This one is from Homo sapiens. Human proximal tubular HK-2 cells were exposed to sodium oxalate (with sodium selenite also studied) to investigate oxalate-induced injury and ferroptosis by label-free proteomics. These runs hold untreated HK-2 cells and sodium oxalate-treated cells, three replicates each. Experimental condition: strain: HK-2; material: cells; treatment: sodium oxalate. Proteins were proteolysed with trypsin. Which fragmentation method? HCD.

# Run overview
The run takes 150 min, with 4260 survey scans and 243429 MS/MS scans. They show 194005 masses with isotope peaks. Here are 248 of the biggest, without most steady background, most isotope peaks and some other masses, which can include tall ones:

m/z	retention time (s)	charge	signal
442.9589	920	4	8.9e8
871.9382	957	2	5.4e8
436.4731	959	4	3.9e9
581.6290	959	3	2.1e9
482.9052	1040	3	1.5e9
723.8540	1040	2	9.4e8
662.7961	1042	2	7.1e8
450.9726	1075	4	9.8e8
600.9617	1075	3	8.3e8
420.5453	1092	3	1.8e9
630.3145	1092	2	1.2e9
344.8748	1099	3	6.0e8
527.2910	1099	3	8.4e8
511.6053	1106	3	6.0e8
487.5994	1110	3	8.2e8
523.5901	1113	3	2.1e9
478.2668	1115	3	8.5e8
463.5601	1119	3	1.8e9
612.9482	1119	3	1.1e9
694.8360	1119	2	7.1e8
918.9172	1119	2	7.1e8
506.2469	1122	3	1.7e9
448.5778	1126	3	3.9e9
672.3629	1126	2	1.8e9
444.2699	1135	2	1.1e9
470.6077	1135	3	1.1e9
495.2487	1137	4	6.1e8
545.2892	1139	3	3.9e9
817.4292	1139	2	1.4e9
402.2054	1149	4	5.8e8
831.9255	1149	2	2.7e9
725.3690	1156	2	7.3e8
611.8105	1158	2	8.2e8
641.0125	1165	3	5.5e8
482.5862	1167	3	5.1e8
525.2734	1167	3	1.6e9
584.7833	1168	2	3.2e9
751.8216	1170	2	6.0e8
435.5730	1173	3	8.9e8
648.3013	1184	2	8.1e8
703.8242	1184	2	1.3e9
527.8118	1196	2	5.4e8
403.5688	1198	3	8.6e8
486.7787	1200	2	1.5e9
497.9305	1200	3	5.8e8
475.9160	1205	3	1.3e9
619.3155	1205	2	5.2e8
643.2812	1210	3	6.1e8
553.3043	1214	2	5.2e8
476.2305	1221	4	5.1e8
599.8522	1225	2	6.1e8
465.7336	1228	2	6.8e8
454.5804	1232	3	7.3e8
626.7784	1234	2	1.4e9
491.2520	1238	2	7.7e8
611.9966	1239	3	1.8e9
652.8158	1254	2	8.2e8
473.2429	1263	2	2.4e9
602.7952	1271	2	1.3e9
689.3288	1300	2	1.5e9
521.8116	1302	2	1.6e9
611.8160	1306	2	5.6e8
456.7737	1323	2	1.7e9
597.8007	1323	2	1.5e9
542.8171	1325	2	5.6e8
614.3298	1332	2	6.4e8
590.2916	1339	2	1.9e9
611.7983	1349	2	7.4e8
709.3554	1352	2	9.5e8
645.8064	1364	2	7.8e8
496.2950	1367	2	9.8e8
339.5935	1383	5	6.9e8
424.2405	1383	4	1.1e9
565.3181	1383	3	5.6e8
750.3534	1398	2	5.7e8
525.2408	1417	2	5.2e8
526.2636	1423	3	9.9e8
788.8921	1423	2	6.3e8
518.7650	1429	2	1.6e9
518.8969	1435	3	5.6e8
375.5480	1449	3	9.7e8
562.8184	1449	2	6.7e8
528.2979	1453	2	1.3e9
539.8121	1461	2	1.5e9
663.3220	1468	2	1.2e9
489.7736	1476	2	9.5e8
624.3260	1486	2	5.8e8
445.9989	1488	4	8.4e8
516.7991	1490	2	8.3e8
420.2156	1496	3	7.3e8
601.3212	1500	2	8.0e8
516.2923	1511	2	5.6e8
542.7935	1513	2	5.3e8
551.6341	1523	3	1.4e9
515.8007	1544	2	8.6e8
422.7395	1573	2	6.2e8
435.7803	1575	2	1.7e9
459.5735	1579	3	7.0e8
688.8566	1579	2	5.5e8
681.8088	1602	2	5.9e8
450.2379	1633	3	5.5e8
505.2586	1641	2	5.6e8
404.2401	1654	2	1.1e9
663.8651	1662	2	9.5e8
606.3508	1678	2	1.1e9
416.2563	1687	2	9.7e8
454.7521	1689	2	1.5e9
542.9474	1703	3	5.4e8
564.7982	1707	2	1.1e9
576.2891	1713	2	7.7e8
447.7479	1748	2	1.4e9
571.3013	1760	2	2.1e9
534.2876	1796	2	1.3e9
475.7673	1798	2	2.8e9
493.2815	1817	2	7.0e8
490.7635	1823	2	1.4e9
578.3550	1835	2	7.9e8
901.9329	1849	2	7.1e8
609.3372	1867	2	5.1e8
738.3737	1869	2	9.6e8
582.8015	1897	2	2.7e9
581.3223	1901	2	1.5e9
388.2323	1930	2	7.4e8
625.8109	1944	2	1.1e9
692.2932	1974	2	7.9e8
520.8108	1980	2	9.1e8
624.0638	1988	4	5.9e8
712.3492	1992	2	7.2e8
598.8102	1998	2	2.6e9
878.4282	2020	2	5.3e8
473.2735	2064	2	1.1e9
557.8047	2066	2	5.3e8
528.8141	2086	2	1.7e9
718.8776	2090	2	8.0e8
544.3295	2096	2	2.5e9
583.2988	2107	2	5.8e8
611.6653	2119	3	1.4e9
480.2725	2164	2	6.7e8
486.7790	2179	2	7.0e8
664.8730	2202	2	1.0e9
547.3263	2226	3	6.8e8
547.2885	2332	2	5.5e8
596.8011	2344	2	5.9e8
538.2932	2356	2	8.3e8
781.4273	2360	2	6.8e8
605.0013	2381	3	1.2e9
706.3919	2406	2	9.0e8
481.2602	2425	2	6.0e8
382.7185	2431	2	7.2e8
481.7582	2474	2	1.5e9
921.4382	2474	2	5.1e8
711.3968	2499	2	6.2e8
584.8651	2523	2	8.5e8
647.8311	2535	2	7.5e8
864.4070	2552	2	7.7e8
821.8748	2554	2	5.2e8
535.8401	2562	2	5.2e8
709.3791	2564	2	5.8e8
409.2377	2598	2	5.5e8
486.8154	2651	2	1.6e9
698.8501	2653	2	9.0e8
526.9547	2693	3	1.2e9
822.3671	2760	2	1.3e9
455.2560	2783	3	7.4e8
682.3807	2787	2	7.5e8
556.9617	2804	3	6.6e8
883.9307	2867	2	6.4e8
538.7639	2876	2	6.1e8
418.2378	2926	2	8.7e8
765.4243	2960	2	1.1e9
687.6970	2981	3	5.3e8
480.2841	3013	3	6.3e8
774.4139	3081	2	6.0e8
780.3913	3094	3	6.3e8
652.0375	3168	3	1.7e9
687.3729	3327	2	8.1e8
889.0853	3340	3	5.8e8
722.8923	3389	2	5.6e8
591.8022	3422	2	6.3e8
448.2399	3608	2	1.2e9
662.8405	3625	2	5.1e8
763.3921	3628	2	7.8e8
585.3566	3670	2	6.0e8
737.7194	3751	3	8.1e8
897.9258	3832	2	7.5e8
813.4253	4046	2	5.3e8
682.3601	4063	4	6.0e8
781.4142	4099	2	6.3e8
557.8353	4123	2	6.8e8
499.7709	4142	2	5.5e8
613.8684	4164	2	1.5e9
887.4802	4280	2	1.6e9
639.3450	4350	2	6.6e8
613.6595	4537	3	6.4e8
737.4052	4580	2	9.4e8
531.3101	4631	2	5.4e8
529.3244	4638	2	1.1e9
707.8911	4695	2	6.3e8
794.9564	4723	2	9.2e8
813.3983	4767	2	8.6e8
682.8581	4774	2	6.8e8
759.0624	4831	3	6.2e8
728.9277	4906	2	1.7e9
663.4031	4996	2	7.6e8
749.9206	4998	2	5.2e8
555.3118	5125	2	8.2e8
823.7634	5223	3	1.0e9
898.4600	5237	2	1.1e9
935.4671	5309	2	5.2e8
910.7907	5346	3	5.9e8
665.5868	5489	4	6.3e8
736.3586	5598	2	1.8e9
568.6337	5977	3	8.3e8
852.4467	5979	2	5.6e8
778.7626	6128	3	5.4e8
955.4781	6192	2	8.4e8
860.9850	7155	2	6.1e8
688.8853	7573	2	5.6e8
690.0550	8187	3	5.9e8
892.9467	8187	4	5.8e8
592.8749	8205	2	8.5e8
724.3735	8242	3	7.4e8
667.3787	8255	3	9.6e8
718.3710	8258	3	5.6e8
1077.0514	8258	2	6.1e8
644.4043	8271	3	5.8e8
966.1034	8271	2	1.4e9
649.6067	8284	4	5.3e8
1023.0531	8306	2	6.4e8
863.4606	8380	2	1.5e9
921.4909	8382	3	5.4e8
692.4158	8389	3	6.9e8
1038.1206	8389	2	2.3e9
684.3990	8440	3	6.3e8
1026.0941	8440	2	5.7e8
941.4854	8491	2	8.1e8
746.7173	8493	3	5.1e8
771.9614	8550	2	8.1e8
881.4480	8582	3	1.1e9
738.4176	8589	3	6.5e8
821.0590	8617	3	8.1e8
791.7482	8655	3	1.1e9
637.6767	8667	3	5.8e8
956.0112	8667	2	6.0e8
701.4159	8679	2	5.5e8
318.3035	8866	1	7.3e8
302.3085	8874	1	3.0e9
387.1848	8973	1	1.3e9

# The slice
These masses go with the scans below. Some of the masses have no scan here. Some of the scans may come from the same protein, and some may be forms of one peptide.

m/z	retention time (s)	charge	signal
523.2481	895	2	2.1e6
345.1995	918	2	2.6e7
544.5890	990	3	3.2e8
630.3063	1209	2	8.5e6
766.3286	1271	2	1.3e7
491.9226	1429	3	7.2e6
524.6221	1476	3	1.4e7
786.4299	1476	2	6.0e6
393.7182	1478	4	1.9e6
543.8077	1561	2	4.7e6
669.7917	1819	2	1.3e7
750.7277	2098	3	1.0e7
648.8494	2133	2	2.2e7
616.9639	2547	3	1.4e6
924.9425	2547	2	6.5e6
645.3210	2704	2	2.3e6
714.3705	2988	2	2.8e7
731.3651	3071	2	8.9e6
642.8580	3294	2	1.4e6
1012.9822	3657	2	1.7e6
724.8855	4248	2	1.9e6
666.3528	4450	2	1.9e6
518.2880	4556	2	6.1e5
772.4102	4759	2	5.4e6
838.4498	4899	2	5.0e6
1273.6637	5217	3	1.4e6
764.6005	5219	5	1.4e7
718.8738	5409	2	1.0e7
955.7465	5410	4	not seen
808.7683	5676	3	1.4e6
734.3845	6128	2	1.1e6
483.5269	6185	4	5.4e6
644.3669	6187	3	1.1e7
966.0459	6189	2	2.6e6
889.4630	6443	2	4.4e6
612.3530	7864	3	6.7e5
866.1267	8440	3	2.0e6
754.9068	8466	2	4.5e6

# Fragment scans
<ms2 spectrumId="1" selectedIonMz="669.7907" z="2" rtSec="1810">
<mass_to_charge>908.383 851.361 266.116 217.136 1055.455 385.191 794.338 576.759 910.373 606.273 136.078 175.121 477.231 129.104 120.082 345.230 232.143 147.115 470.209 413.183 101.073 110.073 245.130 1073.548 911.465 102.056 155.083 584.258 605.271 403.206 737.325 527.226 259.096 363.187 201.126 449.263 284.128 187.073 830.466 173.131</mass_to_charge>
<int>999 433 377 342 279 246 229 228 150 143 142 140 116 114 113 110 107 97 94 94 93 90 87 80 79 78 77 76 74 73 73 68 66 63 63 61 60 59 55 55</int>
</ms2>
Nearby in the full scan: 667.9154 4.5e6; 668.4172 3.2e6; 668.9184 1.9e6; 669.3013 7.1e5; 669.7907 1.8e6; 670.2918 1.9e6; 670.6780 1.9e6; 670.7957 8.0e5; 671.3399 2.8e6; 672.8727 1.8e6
Peptide: EGPFGGGMENMGR 99%
Protein: Heterogeneous nuclear ribonucleoprotein M (HNRNPM, P52272)
Ion assignments:
908.383  y9
851.361  y8
266.116  b3-H2O
217.136  int(PF-CO)
1055.455  y10
794.338  y7
576.759  y11^2+
606.273  y5
175.121  y1
477.231  y4
120.082  imm F
232.143  y2
470.209  b5-H2O
413.183  b4-H2O
245.130  int(PF)
102.056  a1
155.083  int(GP)
584.258  b7-H2O
605.271  y12^2+
737.325  y6
527.226  b6-H2O
363.187  y3
284.128  b3
187.073  b2

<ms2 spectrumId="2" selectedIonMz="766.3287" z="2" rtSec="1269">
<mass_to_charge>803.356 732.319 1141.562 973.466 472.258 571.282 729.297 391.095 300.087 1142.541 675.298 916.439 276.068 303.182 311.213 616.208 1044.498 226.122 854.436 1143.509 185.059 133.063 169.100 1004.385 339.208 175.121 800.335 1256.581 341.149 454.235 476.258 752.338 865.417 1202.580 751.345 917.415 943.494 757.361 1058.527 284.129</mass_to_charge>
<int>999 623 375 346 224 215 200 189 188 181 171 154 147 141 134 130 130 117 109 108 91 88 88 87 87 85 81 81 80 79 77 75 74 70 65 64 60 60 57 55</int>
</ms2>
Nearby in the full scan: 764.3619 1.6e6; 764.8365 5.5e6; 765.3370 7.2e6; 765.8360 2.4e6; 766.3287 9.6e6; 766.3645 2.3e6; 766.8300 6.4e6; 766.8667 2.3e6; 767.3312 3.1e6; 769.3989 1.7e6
Peptide: DC(cam)DPAGIAGPC(cam)DAGR 99%
Protein: Laminin subunit gamma-2 (LAMC2, Q13753)
Ion assignments:
803.356  y8
732.319  y7
1141.562  y12
973.466  y10
571.282  y12^2+
729.297  b7
391.095  b3
675.298  y6
916.439  y9
276.068  b2
303.182  y3
616.208  b6
1044.498  y11
226.122  int(PAG)
169.100  int(PA)
339.208  int(PAGI)
175.121  y1
800.335  b8
1256.581  y13
341.149  int(DPAG)
284.129  int(DPA)

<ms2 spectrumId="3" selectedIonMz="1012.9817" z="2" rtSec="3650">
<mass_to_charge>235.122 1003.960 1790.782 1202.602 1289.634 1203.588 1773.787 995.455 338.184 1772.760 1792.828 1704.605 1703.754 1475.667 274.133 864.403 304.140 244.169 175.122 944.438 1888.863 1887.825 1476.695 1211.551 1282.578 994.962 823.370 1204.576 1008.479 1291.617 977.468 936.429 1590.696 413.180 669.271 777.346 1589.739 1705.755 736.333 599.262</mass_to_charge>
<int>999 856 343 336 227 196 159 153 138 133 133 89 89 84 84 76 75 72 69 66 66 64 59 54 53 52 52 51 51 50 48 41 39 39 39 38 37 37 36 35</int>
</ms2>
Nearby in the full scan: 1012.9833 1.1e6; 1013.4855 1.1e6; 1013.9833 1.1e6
Peptide: HPSNNWSPQLSYFEYR 99%
Protein: Laminin subunit gamma-2 (LAMC2, Q13753)
Ion assignments:
235.122  b2
1003.960  parent-H2O^2+
1790.782  y14
1202.602  y9
1289.634  y10
1773.787  y14-NH3
338.184  y2
1703.754  y13
1475.667  y11
864.403  y6
304.140  b3-H2O
175.122  y1
944.438  y15^2+
977.468  y7
413.180  int(PSNN)
777.346  y5
1589.739  y12
599.262  int(PSNNW)

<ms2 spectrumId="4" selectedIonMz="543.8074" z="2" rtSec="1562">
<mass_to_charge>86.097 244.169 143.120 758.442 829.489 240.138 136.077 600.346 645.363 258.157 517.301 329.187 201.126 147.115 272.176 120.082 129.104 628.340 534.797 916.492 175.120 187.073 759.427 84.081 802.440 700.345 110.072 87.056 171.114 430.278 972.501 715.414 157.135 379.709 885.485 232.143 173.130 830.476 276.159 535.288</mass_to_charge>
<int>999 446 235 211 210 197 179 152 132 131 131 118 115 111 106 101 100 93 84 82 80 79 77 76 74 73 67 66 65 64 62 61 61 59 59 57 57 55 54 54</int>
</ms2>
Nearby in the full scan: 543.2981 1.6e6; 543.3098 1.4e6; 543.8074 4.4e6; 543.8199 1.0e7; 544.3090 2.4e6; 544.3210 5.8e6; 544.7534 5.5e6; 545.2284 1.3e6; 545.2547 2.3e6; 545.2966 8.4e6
Peptide: GINSDGLVVGR 90%
Protein: Protein FRG1 (FRG1, Q14331)
Ion assignments:
86.097  imm L/I
143.120  a2
534.797  parent-H2O^2+
916.492  y9
175.120  y1
87.056  imm N
171.114  b2
430.278  y4
715.414  y7
232.143  y2
535.288  parent-NH3^2+

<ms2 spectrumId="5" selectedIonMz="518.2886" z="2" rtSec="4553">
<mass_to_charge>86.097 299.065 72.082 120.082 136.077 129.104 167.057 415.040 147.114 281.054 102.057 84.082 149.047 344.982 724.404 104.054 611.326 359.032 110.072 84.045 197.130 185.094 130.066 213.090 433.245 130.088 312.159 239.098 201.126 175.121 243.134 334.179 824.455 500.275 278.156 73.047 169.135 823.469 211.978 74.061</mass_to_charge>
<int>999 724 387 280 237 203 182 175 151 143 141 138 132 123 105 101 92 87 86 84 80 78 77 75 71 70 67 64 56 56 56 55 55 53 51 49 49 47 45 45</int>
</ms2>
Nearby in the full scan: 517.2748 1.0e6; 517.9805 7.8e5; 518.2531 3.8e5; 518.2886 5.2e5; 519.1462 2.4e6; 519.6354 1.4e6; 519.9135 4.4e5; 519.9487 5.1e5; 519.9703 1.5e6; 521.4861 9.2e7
Peptide: DPVLGYLMK 80%; alternatively something else 20%
Protein: Transportin-3 (TNPO3, Q9Y5L0), if the peptide is right
Ion assignments:
86.097  imm L/I
72.082  imm V
136.077  imm Y
129.104  y1-H2O
147.114  y1
84.082  imm K-NH3
724.404  y6
104.054  imm M
611.326  y5
197.130  int(PV)
185.094  a2
213.090  b2
130.088  y1-NH3
312.159  b3
334.179  int(LGY)
278.156  y2
169.135  int(PV-CO)
823.469  y7

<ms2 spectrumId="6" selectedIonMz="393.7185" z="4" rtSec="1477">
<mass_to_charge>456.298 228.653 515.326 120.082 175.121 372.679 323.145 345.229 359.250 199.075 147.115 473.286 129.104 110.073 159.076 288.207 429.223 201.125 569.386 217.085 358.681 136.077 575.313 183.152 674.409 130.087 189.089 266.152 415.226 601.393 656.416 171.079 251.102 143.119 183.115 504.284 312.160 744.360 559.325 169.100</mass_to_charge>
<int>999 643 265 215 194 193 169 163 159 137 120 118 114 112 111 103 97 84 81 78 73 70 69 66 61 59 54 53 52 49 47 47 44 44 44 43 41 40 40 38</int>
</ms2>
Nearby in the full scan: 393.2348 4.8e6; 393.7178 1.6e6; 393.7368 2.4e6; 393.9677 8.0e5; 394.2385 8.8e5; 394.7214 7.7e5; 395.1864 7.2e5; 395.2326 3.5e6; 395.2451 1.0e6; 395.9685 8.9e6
Peptide: HPSAHDVILEGAGLR 99%
Protein: Laminin subunit gamma-2 (LAMC2, Q13753)
Ion assignments:
175.121  y1
372.679  b7^2+
323.145  b6^2+
345.229  y3
473.286  y5
110.073  imm H
288.207  y2
429.223  b8^2+

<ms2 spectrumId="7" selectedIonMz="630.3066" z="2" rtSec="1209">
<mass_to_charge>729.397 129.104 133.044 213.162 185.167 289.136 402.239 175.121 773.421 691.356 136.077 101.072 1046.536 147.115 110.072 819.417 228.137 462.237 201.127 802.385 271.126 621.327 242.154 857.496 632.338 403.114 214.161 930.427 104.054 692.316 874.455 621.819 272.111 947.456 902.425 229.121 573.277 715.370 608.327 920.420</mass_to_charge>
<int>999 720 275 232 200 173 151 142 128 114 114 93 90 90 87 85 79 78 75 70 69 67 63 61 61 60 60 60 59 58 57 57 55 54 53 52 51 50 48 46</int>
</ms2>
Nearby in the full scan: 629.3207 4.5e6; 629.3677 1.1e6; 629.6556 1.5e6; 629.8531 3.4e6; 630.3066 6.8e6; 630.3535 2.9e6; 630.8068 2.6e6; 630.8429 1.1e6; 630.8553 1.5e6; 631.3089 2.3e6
Peptide: C(pyrocam)VC(cam)KPAVTGER 75%; alternatively something else 25%
Protein: Laminin subunit gamma-2 (LAMC2, Q13753), if the peptide is right
Ion assignments:
729.397  y7
133.044  imm C(cam)
175.121  y1
462.237  y4
857.496  y8
632.338  y6
403.114  b3

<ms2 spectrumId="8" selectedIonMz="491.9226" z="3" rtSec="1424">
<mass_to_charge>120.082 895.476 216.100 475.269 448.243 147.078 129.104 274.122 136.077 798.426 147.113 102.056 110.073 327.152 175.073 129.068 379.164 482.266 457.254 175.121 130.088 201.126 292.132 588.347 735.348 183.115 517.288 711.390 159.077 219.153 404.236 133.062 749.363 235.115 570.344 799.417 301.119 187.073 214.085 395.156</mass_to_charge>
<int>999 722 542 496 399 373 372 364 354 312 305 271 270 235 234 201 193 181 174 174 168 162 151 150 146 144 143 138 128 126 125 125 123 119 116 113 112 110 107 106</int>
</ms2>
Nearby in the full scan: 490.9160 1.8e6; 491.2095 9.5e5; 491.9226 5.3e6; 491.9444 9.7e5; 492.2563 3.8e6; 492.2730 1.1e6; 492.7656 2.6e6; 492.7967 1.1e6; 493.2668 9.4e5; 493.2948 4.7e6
Peptide: SSGSFLPSANEHLK 90%
Protein: Glutaredoxin-3 (GLRX3, O76003)
Ion assignments:
120.082  imm F
895.476  y8
448.243  y8^2+
147.078  a2
129.104  y1-H2O
274.122  int(GSF-H2O)
798.426  y7
147.113  y1
102.056  imm E
110.073  imm H
175.073  b2
379.164  int(SGSF)
130.088  y1-NH3
292.132  int(GSF)
711.390  y6
301.119  b4-H2O
214.085  b3-H2O

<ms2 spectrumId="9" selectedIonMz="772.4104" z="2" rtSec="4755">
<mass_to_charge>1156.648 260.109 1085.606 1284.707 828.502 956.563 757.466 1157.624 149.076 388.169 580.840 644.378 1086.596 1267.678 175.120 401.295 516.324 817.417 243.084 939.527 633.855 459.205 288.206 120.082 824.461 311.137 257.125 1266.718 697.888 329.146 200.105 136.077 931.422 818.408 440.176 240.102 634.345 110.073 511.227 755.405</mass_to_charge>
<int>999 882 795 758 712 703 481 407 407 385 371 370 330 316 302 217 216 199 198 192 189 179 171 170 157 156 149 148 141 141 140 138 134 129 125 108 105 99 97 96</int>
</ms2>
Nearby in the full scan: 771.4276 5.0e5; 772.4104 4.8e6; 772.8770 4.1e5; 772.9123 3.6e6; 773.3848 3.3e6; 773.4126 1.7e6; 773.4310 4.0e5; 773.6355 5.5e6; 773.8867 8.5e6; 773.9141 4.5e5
Peptide: MQQAEQALQDILR 99%
Protein: Laminin subunit gamma-2 (LAMC2, Q13753)
Ion assignments:
1156.648  y10
260.109  b2
1085.606  y9
1284.707  y11
828.502  y7
956.563  y8
757.466  y6
388.169  b3
644.378  y5
1267.678  y11-NH3
175.120  y1
401.295  y3
516.324  y4
243.084  b2-NH3
939.527  y8-NH3
633.855  y11-H2O^2+
459.205  b4
288.206  y2
311.137  int(QAE-H2O)
257.125  int(QQ)
697.888  y12-H2O^2+
329.146  int(QAE)
200.105  int(QA)
634.345  y11-NH3^2+

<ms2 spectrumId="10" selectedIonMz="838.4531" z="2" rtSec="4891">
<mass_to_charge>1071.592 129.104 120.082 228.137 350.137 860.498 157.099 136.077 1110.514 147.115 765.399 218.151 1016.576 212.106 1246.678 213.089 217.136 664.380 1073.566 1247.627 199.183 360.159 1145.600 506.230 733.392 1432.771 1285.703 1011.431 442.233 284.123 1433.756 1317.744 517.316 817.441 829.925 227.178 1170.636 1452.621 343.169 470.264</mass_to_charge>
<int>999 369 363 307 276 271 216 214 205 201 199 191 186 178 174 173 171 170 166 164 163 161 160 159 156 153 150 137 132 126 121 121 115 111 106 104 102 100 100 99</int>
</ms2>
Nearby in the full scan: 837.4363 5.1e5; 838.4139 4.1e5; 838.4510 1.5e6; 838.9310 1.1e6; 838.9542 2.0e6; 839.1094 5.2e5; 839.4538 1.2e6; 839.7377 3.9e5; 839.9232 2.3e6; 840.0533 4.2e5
Peptide: GVAYDVPNPVFLEQK 99%
Protein: Lanosterol 14-alpha demethylase (CYP51A1, Q16850)
Ion assignments:
1071.592  y9
129.104  a2
120.082  imm F
228.137  b3
350.137  int(AYD)
860.498  y7
157.099  b2
136.077  imm Y
147.115  y1
212.106  int(PN)
664.380  y5
506.230  b5
1285.703  y11
829.925  parent-NH3^2+
1170.636  y10

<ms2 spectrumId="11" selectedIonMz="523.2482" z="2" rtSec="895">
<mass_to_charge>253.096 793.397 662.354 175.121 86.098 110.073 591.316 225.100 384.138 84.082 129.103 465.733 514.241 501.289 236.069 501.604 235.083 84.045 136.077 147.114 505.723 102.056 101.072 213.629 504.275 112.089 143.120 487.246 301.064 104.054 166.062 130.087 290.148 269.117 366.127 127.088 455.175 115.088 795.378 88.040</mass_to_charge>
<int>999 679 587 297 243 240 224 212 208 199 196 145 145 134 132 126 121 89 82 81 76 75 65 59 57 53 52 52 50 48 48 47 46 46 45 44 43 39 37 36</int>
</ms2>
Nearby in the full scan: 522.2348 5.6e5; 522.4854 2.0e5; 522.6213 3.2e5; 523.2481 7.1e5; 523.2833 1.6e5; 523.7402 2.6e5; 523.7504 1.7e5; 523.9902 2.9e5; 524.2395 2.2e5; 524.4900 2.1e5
Peptide: DHMASSIER 99%
Protein: Heterogeneous nuclear ribonucleoprotein M (HNRNPM, P52272)
Ion assignments:
253.096  b2
793.397  y7
662.354  y6
175.121  y1
86.098  imm L/I
110.073  imm H
591.316  y5
225.100  a2
384.138  b3
465.733  y8^2+
514.241  parent-H2O^2+
235.083  b2-H2O
84.045  imm E-H2O
102.056  imm E
112.089  imm R-NH3
104.054  imm M
366.127  b3-H2O
455.175  b4
88.040  a1

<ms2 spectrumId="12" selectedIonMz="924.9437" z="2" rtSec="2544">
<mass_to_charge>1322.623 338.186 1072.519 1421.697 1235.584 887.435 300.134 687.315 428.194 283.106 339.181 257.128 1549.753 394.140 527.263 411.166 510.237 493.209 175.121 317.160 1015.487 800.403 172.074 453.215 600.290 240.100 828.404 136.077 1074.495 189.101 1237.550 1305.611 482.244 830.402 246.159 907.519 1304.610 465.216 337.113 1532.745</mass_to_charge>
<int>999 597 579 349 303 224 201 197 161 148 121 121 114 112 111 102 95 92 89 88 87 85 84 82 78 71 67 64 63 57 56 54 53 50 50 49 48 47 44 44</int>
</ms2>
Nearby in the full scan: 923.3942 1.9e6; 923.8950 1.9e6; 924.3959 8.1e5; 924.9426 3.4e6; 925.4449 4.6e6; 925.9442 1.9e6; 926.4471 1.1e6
Peptide: GNQQVSYGQSLSFDYR 99%
Protein: Laminin subunit gamma-2 (LAMC2, Q13753)
Ion assignments:
1322.623  y11
338.186  y2
1072.519  y9
1421.697  y12
1235.584  y10
887.435  y7
300.134  b3
687.315  y5
428.194  b4
283.106  b3-NH3
257.128  int(QQ)
1549.753  y13
527.263  b5
411.166  b4-NH3
510.237  b5-NH3
175.121  y1
1015.487  y8
800.403  y6
172.074  b2
453.215  y3
600.290  y4
136.077  imm Y
1305.611  y11-H2O isotope
830.402  y14-H2O^2+
1304.610  y11-H2O

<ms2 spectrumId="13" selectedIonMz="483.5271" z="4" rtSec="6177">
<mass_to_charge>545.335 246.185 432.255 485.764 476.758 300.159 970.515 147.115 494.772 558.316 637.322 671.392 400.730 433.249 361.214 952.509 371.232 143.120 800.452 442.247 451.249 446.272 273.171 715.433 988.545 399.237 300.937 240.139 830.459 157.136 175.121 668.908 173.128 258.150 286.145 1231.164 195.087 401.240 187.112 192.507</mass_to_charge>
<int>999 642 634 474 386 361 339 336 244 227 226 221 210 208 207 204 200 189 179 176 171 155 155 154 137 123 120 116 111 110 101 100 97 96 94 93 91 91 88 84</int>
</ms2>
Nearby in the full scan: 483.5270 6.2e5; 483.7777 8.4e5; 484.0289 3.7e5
Peptide: GHLHLLETSIDGILADVK 99%
Protein: Laminin subunit gamma-2 (LAMC2, Q13753)
Ion assignments:
545.335  y5
246.185  y2
432.255  y4
485.764  b9-H2O^2+
300.159  int(LAD)
970.515  b9-H2O
147.115  y1
494.772  b9^2+
558.316  b5
637.322  b12^2+
671.392  b6
400.730  b7^2+
361.214  y3
800.452  b7
442.247  b8-H2O^2+
451.249  b8^2+
273.171  y5^2+
715.433  y7
988.545  b9
830.459  y8
286.145  int(IDG)
195.087  b2

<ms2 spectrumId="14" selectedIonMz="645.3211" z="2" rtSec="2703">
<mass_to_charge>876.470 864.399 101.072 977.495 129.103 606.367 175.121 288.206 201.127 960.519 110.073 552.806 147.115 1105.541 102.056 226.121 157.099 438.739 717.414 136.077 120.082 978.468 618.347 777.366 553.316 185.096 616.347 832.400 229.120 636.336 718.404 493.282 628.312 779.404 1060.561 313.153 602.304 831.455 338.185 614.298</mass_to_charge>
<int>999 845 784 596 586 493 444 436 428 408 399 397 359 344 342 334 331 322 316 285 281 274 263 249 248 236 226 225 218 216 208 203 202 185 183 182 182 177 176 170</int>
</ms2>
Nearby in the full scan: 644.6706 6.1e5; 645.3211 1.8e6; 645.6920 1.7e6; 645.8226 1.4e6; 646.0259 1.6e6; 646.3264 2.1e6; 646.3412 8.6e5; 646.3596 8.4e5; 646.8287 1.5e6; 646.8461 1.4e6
Against scan 3, the neutral mass is about 735.32 Da lighter. Shared peaks include that scan's y1, y2 and y6.
Peptide: SPQLSYFEYR 99%
Protein: Laminin subunit gamma-2 (LAMC2, Q13753)
Ion assignments:
864.399  y6
101.072  imm Q
175.121  y1
1105.541  y8
102.056  imm E
157.099  a2
136.077  imm Y
120.082  imm F
777.366  y5
185.096  b2
313.153  b3
338.185  y2
614.298  y4

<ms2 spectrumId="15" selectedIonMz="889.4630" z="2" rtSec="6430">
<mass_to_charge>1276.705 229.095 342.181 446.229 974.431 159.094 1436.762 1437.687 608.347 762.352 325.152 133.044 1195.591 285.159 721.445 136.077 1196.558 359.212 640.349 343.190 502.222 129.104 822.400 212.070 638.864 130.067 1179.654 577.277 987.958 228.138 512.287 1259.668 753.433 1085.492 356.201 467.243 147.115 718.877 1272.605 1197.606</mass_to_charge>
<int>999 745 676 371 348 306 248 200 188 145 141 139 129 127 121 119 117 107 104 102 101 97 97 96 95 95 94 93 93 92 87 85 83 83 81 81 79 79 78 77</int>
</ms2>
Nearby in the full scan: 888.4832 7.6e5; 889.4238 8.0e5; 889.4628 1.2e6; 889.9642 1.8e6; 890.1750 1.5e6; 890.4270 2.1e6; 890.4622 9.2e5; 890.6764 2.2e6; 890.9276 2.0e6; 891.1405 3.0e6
Peptide: NNLC(cam)PSGSNIISNLFK 90%
Protein: CD81 antigen (CD81, P60033)
Ion assignments:
1276.705  y12
229.095  b2
342.181  b3
608.347  y5
325.152  b3-NH3
133.044  imm C(cam)
129.104  y1-H2O
212.070  b2-NH3
1179.654  y11
228.138  int(NL)
1259.668  y12-NH3
147.115  y1
718.877  y13^2+

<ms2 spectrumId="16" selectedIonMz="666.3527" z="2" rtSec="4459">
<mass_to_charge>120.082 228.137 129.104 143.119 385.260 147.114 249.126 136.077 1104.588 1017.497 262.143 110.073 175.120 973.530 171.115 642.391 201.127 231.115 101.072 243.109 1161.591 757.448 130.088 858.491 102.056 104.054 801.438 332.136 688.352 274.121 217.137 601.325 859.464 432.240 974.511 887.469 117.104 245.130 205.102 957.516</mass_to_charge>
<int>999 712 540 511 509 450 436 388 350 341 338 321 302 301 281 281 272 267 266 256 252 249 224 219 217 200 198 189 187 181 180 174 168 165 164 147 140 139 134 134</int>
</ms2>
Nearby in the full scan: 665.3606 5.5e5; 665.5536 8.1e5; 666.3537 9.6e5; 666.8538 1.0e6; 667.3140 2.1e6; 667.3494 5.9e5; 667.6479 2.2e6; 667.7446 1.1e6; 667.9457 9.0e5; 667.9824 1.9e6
Peptide: GIGMDTC(cam)VIPLR 99%
Protein: Selenide, water dikinase 1 (SEPHS1, P49903)
Ion assignments:
228.137  b3
143.119  a2
385.260  y3
175.120  y1
973.530  y8
171.115  b2
1161.591  y10
757.448  y6
858.491  y7
104.054  imm M

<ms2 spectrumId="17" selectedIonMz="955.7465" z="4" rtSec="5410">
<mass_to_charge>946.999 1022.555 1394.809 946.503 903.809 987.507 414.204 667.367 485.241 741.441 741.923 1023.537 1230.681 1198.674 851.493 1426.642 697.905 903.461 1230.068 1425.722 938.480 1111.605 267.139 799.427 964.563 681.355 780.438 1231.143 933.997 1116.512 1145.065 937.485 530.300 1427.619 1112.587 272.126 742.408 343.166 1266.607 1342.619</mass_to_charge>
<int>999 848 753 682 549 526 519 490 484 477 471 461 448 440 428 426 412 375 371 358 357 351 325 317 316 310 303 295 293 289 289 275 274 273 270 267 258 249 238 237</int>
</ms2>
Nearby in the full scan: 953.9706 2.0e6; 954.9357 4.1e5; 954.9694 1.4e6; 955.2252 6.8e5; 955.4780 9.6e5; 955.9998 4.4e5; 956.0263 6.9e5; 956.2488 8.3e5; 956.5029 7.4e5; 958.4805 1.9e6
Peptide: no confident match

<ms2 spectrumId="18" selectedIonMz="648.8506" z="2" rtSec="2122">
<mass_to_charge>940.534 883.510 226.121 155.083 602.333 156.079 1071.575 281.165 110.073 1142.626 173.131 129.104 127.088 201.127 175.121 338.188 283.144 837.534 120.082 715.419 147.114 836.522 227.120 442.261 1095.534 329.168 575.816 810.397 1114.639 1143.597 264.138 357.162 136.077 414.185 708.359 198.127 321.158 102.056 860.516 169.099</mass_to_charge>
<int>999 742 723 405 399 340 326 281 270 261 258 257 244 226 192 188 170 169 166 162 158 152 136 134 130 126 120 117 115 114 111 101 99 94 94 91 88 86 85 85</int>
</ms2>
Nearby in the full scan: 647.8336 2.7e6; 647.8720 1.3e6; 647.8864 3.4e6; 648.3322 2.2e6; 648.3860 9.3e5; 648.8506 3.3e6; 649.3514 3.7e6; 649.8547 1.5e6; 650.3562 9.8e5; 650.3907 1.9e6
Peptide: GPAMGPALGAGIER 99%
Protein: Heterogeneous nuclear ribonucleoprotein M (HNRNPM, P52272)
Ion assignments:
940.534  y10
883.510  y9
226.121  b3
155.083  b2
602.333  y6
1071.575  y11
127.088  a2
175.121  y1
715.419  y7
442.261  y9^2+
329.168  a4
357.162  b4
414.185  b5
198.127  a3
102.056  imm E
169.099  int(PA)

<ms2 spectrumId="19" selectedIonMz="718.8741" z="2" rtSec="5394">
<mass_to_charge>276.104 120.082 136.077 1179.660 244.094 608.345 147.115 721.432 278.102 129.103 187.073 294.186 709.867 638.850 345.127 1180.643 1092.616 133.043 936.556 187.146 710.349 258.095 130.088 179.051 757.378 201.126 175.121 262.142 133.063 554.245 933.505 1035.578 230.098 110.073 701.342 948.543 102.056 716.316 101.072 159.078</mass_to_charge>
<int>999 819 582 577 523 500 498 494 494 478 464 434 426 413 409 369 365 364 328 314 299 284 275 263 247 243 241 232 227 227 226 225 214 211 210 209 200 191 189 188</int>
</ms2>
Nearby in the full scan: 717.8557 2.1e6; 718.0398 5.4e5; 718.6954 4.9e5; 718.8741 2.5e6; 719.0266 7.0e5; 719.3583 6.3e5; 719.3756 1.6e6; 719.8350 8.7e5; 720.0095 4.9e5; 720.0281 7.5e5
Against scan 15, this peptide measures about 341.18 Da lighter. Recurring here: that scan's y1, y5 and y11.
Peptide: C(cam)PSGSNIISNLFK 99%
Protein: CD81 antigen (CD81, P60033)
Ion assignments:
120.082  imm F
1179.660  y11
608.345  y5
147.115  y1
721.432  y6
129.103  y1-H2O
294.186  y2
709.867  parent-H2O^2+
638.850  y12^2+
345.127  b3
1092.616  y10
133.043  a1
710.349  parent-NH3^2+
258.095  b2
130.088  y1-NH3
201.126  int(IS)
1035.578  y9
230.098  a2
948.543  y8
716.316  b7

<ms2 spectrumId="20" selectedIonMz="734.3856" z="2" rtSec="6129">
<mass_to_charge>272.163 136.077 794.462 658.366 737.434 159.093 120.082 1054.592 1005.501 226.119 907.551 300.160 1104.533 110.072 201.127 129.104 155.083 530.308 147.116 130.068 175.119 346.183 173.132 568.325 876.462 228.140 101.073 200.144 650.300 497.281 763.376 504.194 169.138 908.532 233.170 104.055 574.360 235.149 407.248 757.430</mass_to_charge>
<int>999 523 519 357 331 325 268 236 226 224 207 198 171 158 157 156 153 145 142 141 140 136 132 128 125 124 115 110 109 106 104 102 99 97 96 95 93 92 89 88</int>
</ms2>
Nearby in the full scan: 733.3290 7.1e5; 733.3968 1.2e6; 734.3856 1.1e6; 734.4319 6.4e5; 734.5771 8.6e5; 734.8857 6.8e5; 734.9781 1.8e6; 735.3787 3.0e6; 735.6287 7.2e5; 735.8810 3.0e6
Peptide: VTYVELLMDAEGK 90%
Protein: Heterogeneous nuclear ribonucleoprotein M (HNRNPM, P52272)
Ion assignments:
136.077  imm Y
1005.501  y9
201.127  b2
129.104  y1-H2O
147.116  y1
346.183  b3-H2O
173.132  a2
876.462  y8
650.300  y6
763.376  y7
104.055  imm M

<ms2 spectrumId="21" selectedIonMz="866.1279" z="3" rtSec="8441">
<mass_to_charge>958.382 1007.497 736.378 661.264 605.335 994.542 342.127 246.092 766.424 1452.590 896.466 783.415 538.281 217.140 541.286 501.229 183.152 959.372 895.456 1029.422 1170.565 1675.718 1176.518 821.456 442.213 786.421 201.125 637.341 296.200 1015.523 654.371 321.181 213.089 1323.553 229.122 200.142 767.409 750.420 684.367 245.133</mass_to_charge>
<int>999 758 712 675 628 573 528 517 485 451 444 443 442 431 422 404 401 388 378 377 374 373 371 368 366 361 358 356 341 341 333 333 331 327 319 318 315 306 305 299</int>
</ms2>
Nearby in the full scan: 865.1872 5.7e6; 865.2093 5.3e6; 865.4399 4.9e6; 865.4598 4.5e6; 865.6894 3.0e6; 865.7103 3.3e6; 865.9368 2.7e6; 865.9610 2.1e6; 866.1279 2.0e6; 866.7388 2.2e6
Peptide: EPILESGAVELLC(cam)GLTQSENPALR 60%; alternatively something else 40%
Protein: Armadillo repeat-containing protein 8 (ARMC8, Q8IUR7), if the peptide is right
Ion assignments:
1007.497  b10-H2O
896.466  b9
786.421  y7
1015.523  y9

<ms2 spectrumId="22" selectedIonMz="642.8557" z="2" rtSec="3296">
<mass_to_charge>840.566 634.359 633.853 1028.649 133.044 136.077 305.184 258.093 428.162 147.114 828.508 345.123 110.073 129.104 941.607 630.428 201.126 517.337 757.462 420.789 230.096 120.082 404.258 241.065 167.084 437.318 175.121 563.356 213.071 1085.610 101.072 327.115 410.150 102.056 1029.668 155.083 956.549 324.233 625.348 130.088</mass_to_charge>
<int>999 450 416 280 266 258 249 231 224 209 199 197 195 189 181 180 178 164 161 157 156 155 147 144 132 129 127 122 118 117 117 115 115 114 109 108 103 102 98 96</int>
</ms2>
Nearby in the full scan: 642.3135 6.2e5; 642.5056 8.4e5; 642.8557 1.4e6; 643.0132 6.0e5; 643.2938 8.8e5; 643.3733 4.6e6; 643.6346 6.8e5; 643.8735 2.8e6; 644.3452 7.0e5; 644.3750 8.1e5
Against scan 9, this peptide measures about 259.11 Da lighter. Recurring here: scan 9's y1, y6, y7, y8 and y9.
Peptide: QAEQALQDILR 80%; alternatively something else 20%
Protein: Laminin subunit gamma-2 (LAMC2, Q13753), if the peptide is right
Ion assignments:
634.359  parent-H2O^2+ isotope
633.853  parent-H2O^2+
828.508  y7
757.462  y6
175.121  y1
1085.610  y9
101.072  a1
102.056  imm E
956.549  y8

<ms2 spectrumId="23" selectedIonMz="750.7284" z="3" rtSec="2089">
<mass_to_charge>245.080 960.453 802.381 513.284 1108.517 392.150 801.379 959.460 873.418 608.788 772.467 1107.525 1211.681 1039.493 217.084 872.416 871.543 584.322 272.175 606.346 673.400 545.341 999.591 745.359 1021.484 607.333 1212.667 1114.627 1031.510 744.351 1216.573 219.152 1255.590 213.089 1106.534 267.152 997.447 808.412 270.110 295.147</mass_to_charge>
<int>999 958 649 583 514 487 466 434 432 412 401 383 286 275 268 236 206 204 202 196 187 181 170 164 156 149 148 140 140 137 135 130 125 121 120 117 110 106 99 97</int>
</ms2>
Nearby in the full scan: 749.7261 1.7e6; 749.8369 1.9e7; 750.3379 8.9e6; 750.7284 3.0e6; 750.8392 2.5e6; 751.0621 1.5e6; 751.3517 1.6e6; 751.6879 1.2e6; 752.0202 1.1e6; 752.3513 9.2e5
Peptide: ALHEGVGSGSGSPDGAVVQGLVEK 60%; alternatively something else 40%
Protein: Laminin subunit gamma-2 (LAMC2, Q13753), if the peptide is right
Ion assignments:
873.418  b20-NH3^2+
772.467  y7
1211.681  y12
1039.493  b12
871.543  y8
606.346  y12^2+
673.400  y6
545.341  y5
999.591  y10
1021.484  b12-H2O
607.333  b6
1114.627  y11
808.412  b9

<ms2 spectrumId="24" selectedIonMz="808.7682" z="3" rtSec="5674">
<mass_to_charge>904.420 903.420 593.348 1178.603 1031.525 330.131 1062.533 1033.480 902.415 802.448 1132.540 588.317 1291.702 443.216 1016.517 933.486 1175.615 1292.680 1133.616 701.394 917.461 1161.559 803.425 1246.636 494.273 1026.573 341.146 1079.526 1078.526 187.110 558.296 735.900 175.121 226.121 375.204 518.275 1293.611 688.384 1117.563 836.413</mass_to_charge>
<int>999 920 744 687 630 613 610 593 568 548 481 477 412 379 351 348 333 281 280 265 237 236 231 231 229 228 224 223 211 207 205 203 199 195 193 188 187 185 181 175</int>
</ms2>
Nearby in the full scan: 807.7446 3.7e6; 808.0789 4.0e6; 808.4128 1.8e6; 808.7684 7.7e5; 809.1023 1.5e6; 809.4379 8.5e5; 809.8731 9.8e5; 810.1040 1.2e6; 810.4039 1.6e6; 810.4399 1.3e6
Peptide: SHIGVVPQDTVLFNDTIADNIR 99%
Protein: ATP-binding cassette sub-family B member 6 (ABCB6, Q9NP58)
Ion assignments:
593.348  b6
1178.603  y10
1031.525  y9
802.448  y7
588.317  y5
1291.702  y11
1016.517  b10-H2O
933.486  b9
1133.616  b11
701.394  y6
917.461  y8
1161.559  y10-NH3
494.273  b5
558.296  b11-H2O^2+
175.121  y1
375.204  int(LFN)
688.384  b13-H2O^2+

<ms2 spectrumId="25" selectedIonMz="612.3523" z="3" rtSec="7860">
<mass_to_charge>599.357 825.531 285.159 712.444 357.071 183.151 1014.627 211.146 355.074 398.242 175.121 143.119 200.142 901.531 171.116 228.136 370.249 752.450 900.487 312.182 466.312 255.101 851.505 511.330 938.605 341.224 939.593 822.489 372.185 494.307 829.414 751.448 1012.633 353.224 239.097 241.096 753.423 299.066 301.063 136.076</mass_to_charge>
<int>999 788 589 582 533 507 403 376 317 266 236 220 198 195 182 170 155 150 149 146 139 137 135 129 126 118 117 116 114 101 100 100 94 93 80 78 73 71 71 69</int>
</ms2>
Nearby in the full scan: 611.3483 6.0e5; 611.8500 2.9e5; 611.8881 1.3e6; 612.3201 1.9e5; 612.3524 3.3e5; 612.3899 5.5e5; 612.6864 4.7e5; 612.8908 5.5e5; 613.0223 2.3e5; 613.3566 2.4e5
Peptide: IPILQWAIASTTLDHR 65%; alternatively something else 35%
Protein: Transportin-3 (TNPO3, Q9Y5L0), if the peptide is right
Ion assignments:
183.151  a2
211.146  b2
175.121  y1
312.182  y2
822.489  b7
829.414  y7
751.448  b6

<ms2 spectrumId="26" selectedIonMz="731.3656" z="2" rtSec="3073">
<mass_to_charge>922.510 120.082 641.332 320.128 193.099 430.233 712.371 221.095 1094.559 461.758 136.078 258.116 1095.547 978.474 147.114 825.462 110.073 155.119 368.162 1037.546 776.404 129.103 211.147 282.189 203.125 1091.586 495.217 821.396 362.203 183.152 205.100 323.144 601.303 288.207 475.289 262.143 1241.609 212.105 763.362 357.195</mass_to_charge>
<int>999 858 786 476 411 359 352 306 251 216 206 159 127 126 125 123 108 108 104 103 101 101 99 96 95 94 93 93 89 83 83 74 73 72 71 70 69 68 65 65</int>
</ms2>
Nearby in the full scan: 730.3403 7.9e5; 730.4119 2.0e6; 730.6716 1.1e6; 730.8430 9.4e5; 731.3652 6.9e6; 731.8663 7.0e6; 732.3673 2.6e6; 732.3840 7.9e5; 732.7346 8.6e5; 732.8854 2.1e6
Peptide: GYFGDPLAPNPADK 99%
Protein: Laminin subunit gamma-2 (LAMC2, Q13753)
Ion assignments:
922.510  y9
120.082  imm F
641.332  y6
320.128  int(FGD)
193.099  a2
430.233  y4
712.371  y7
221.095  b2
1094.559  y11
461.758  y9^2+
136.078  imm Y
147.114  y1
825.462  y8
368.162  b3
1037.546  y10
129.103  y1-H2O
211.147  int(PL)
821.396  b8
183.152  int(PL-CO)
205.100  int(FG)
262.143  y2
212.105  int(PN)

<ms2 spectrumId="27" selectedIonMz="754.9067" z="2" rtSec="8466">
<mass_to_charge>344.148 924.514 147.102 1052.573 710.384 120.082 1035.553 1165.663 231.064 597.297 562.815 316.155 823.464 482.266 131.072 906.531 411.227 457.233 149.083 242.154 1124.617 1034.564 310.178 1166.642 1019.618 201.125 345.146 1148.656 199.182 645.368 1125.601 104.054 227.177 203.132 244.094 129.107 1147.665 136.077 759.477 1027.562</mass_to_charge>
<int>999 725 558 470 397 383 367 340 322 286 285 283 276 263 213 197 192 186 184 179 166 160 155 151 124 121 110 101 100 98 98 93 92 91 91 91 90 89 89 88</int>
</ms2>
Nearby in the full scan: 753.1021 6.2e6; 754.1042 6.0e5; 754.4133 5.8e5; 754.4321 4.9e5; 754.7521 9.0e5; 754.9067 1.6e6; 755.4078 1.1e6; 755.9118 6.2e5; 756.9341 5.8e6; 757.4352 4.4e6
Peptide: DDILQTLLDATYK 99%
Protein: Lanosterol 14-alpha demethylase (CYP51A1, Q16850)
Ion assignments:
344.148  b3
924.514  y8
1052.573  y9
710.384  y6
1035.553  y9-NH3
1165.663  y10
231.064  b2
597.297  y5
316.155  a3
823.464  y7
482.266  y4
411.227  y3
457.233  b4
242.154  int(LQ)
1034.564  y9-H2O
310.178  y2
199.182  int(IL-CO)
227.177  int(IL)
136.077  imm Y

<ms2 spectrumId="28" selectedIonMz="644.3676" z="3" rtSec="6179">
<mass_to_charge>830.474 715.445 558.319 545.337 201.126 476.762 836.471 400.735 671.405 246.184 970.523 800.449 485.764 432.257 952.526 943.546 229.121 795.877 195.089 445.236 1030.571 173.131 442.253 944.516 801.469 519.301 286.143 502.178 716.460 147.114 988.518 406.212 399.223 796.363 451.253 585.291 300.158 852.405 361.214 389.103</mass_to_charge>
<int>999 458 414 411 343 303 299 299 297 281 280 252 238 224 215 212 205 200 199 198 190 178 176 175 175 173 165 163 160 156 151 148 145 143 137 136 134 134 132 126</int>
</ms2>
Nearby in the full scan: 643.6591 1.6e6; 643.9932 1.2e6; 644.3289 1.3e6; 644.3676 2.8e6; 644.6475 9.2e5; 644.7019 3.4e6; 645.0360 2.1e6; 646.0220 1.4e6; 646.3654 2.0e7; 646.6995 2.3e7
Same neutral mass as scan 13, in a different charge state and at about the same time. The peaks in common include that scan's b8^2+, y1, y2, y3, y4, y5, y7 and y8.
Peptide: GHLHLLETSIDGILADVK 99%
Protein: Laminin subunit gamma-2 (LAMC2, Q13753)
Ion assignments:
830.474  y8
715.445  y7
558.319  b5
545.337  y5
201.126  int(SI)
400.735  b7^2+
671.405  b6
246.184  y2
970.523  b9-H2O
800.449  b7
485.764  b9-H2O^2+
432.257  y4
943.546  y9
229.121  int(ID)
195.089  b2
445.236  b4
1030.571  y10
173.131  int(SI-CO)
442.253  b8-H2O^2+
286.143  int(IDG)
147.114  y1
988.518  b9
451.253  b8^2+
300.158  int(LAD)
361.214  y3

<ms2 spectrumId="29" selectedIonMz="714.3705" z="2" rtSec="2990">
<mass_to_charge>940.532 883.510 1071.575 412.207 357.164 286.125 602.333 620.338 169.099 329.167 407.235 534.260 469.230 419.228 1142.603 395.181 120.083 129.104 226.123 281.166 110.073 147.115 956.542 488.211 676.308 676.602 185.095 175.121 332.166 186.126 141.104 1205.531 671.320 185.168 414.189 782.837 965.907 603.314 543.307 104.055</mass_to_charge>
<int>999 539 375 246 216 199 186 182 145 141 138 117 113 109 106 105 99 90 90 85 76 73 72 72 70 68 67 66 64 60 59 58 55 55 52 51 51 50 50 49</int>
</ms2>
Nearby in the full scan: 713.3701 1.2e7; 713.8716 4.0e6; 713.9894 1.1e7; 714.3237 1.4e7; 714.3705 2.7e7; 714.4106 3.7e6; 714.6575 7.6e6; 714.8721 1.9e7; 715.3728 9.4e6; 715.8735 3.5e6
Compared with scan 18, the neutral mass is about 131.04 Da heavier. Recurring here: scan 18's y1, y6, y9, y10 and y11. Shifted by that mass: that scan's b2 to 286.125 (b3 here), b3 to 357.164 (b4 here), b4 to 488.211 (b5 here).
Peptide: MGPAMGPALGAGIER 99%
Protein: Heterogeneous nuclear ribonucleoprotein M (HNRNPM, P52272)
Ion assignments:
940.532  y10
883.510  y9
1071.575  y11
357.164  b4
286.125  b3
602.333  y6
620.338  y13^2+
169.099  int(PA)
329.167  a4
1142.603  y12
226.123  int(GPA)
488.211  b5
175.121  y1
141.104  int(PA-CO)
104.055  imm M

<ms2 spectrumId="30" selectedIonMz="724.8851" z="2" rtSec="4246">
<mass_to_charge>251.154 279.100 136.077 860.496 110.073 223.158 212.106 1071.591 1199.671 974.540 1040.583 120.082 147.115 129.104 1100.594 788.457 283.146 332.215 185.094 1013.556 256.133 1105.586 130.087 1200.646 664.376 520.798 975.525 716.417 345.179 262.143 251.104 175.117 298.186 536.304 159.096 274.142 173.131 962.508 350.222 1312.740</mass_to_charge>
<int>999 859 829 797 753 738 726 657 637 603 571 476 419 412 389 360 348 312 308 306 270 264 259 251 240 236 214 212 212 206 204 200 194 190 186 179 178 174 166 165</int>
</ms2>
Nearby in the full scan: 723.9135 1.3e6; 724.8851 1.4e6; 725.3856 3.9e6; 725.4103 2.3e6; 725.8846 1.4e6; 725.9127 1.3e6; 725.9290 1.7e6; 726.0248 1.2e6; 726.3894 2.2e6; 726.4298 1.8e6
Compared with scan 10, the neutral mass is about 227.14 Da lighter. Recurring here: that scan's y1, y5, y7 and y9. Shifted by that mass: scan 10's b5 to 279.100 (b2 here).
Peptide: YDVPNPVFLEQK 99%
Protein: Lanosterol 14-alpha demethylase (CYP51A1, Q16850)
Ion assignments:
279.100  b2
136.077  imm Y
860.496  y7
1071.591  y9
974.540  y8
120.082  imm F
147.115  y1
129.104  y1-H2O
130.087  y1-NH3
664.376  y5
251.104  a2
536.304  y9^2+

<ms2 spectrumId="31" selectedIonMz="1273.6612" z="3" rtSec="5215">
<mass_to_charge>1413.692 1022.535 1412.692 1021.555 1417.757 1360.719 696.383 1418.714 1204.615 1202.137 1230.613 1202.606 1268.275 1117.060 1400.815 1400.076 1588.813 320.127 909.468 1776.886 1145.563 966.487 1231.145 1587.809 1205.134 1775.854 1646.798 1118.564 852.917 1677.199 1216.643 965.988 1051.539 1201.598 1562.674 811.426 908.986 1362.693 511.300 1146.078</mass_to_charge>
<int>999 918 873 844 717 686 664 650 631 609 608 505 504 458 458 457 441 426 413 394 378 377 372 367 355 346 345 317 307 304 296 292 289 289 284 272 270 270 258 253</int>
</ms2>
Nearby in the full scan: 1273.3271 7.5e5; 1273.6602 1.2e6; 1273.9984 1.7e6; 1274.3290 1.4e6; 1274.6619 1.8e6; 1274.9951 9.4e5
Peptide: GDFFPPERPQQLPHGLGGIGMGLGPGGQPIDANHLNK 90%
Protein: Heterogeneous nuclear ribonucleoprotein M (HNRNPM, P52272)
Ion assignments:
1413.692  b12 isotope
1022.535  b19^2+
1412.692  b12
1021.555  y9
1360.719  y13
696.383  y6
1588.813  b32-H2O^2+
320.127  b3
966.487  b18^2+ isotope
1587.809  y16
1775.854  y18
1646.798  b14
965.988  b18^2+
1201.598  b23^2+
511.300  y4

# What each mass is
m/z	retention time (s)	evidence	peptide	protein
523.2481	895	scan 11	DHMASSIER	HNRNPM
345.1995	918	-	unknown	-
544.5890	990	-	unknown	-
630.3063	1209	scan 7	C(pyrocam)VC(cam)KPAVTGER (uncertain)	LAMC2, if the peptide is right
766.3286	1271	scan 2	DC(cam)DPAGIAGPC(cam)DAGR	LAMC2
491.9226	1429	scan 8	SSGSFLPSANEHLK	GLRX3
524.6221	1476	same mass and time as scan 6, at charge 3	HPSAHDVILEGAGLR	LAMC2
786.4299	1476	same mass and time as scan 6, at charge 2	HPSAHDVILEGAGLR	LAMC2
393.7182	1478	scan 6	HPSAHDVILEGAGLR	LAMC2
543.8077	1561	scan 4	GINSDGLVVGR	FRG1
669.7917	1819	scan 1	EGPFGGGMENMGR	HNRNPM
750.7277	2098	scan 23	ALHEGVGSGSGSPDGAVVQGLVEK (uncertain)	LAMC2, if the peptide is right
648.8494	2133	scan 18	GPAMGPALGAGIER	HNRNPM
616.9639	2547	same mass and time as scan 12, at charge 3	GNQQVSYGQSLSFDYR	LAMC2
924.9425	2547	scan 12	GNQQVSYGQSLSFDYR	LAMC2
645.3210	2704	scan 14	SPQLSYFEYR	LAMC2
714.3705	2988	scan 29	MGPAMGPALGAGIER	HNRNPM
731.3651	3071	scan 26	GYFGDPLAPNPADK	LAMC2
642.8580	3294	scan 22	QAEQALQDILR (uncertain)	LAMC2, if the peptide is right
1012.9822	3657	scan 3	HPSNNWSPQLSYFEYR	LAMC2
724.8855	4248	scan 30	YDVPNPVFLEQK	CYP51A1
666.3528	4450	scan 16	GIGMDTC(cam)VIPLR	SEPHS1
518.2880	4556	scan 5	DPVLGYLMK (uncertain)	TNPO3, if the peptide is right
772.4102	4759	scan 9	MQQAEQALQDILR	LAMC2
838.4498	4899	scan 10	GVAYDVPNPVFLEQK	CYP51A1
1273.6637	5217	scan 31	GDFFPPERPQQLPHGLGGIGMGLGPGGQPIDANHLNK	HNRNPM
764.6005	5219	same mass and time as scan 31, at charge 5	GDFFPPERPQQLPHGLGGIGMGLGPGGQPIDANHLNK	HNRNPM
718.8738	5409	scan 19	C(cam)PSGSNIISNLFK	CD81
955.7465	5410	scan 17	unknown	-
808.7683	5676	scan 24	SHIGVVPQDTVLFNDTIADNIR	ABCB6
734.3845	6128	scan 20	VTYVELLMDAEGK	HNRNPM
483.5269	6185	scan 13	GHLHLLETSIDGILADVK	LAMC2
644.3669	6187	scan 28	GHLHLLETSIDGILADVK	LAMC2
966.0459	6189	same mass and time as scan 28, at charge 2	GHLHLLETSIDGILADVK	LAMC2
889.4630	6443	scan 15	NNLC(cam)PSGSNIISNLFK	CD81
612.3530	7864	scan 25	IPILQWAIASTTLDHR (uncertain)	TNPO3, if the peptide is right
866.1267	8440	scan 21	EPILESGAVELLC(cam)GLTQSENPALR (uncertain)	ARMC8, if the peptide is right
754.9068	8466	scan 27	DDILQTLLDATYK	CYP51A1

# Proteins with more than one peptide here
- Scans 1, 11, 18, 20, 29 and 31: 6 peptides of Heterogeneous nuclear ribonucleoprotein M (HNRNPM, P52272). These scans cover residues 98-110, 286-322, 350-362, 463-471 and 592-606 of its 730 residues.
- Scans 2, 3, 6, 9, 12, 13, 14, 26 and 28: 8 peptides of Laminin subunit gamma-2 (LAMC2, Q13753). These scans cover residues 140-154, 259-274, 281-295, 322-337, 556-569, 653-665 and 1154-1171 of its 1193 residues. Scans 7, 22 and 23 may belong here too.
- Scans 10, 27 and 30: 3 peptides of Lanosterol 14-alpha demethylase (CYP51A1, Q16850). These scans cover residues 148-162 and 285-297 of its 509 residues.
- Scans 15 and 19: 2 peptides of CD81 antigen (CD81, P60033). These scans cover residues 172-187 of its 236 residues.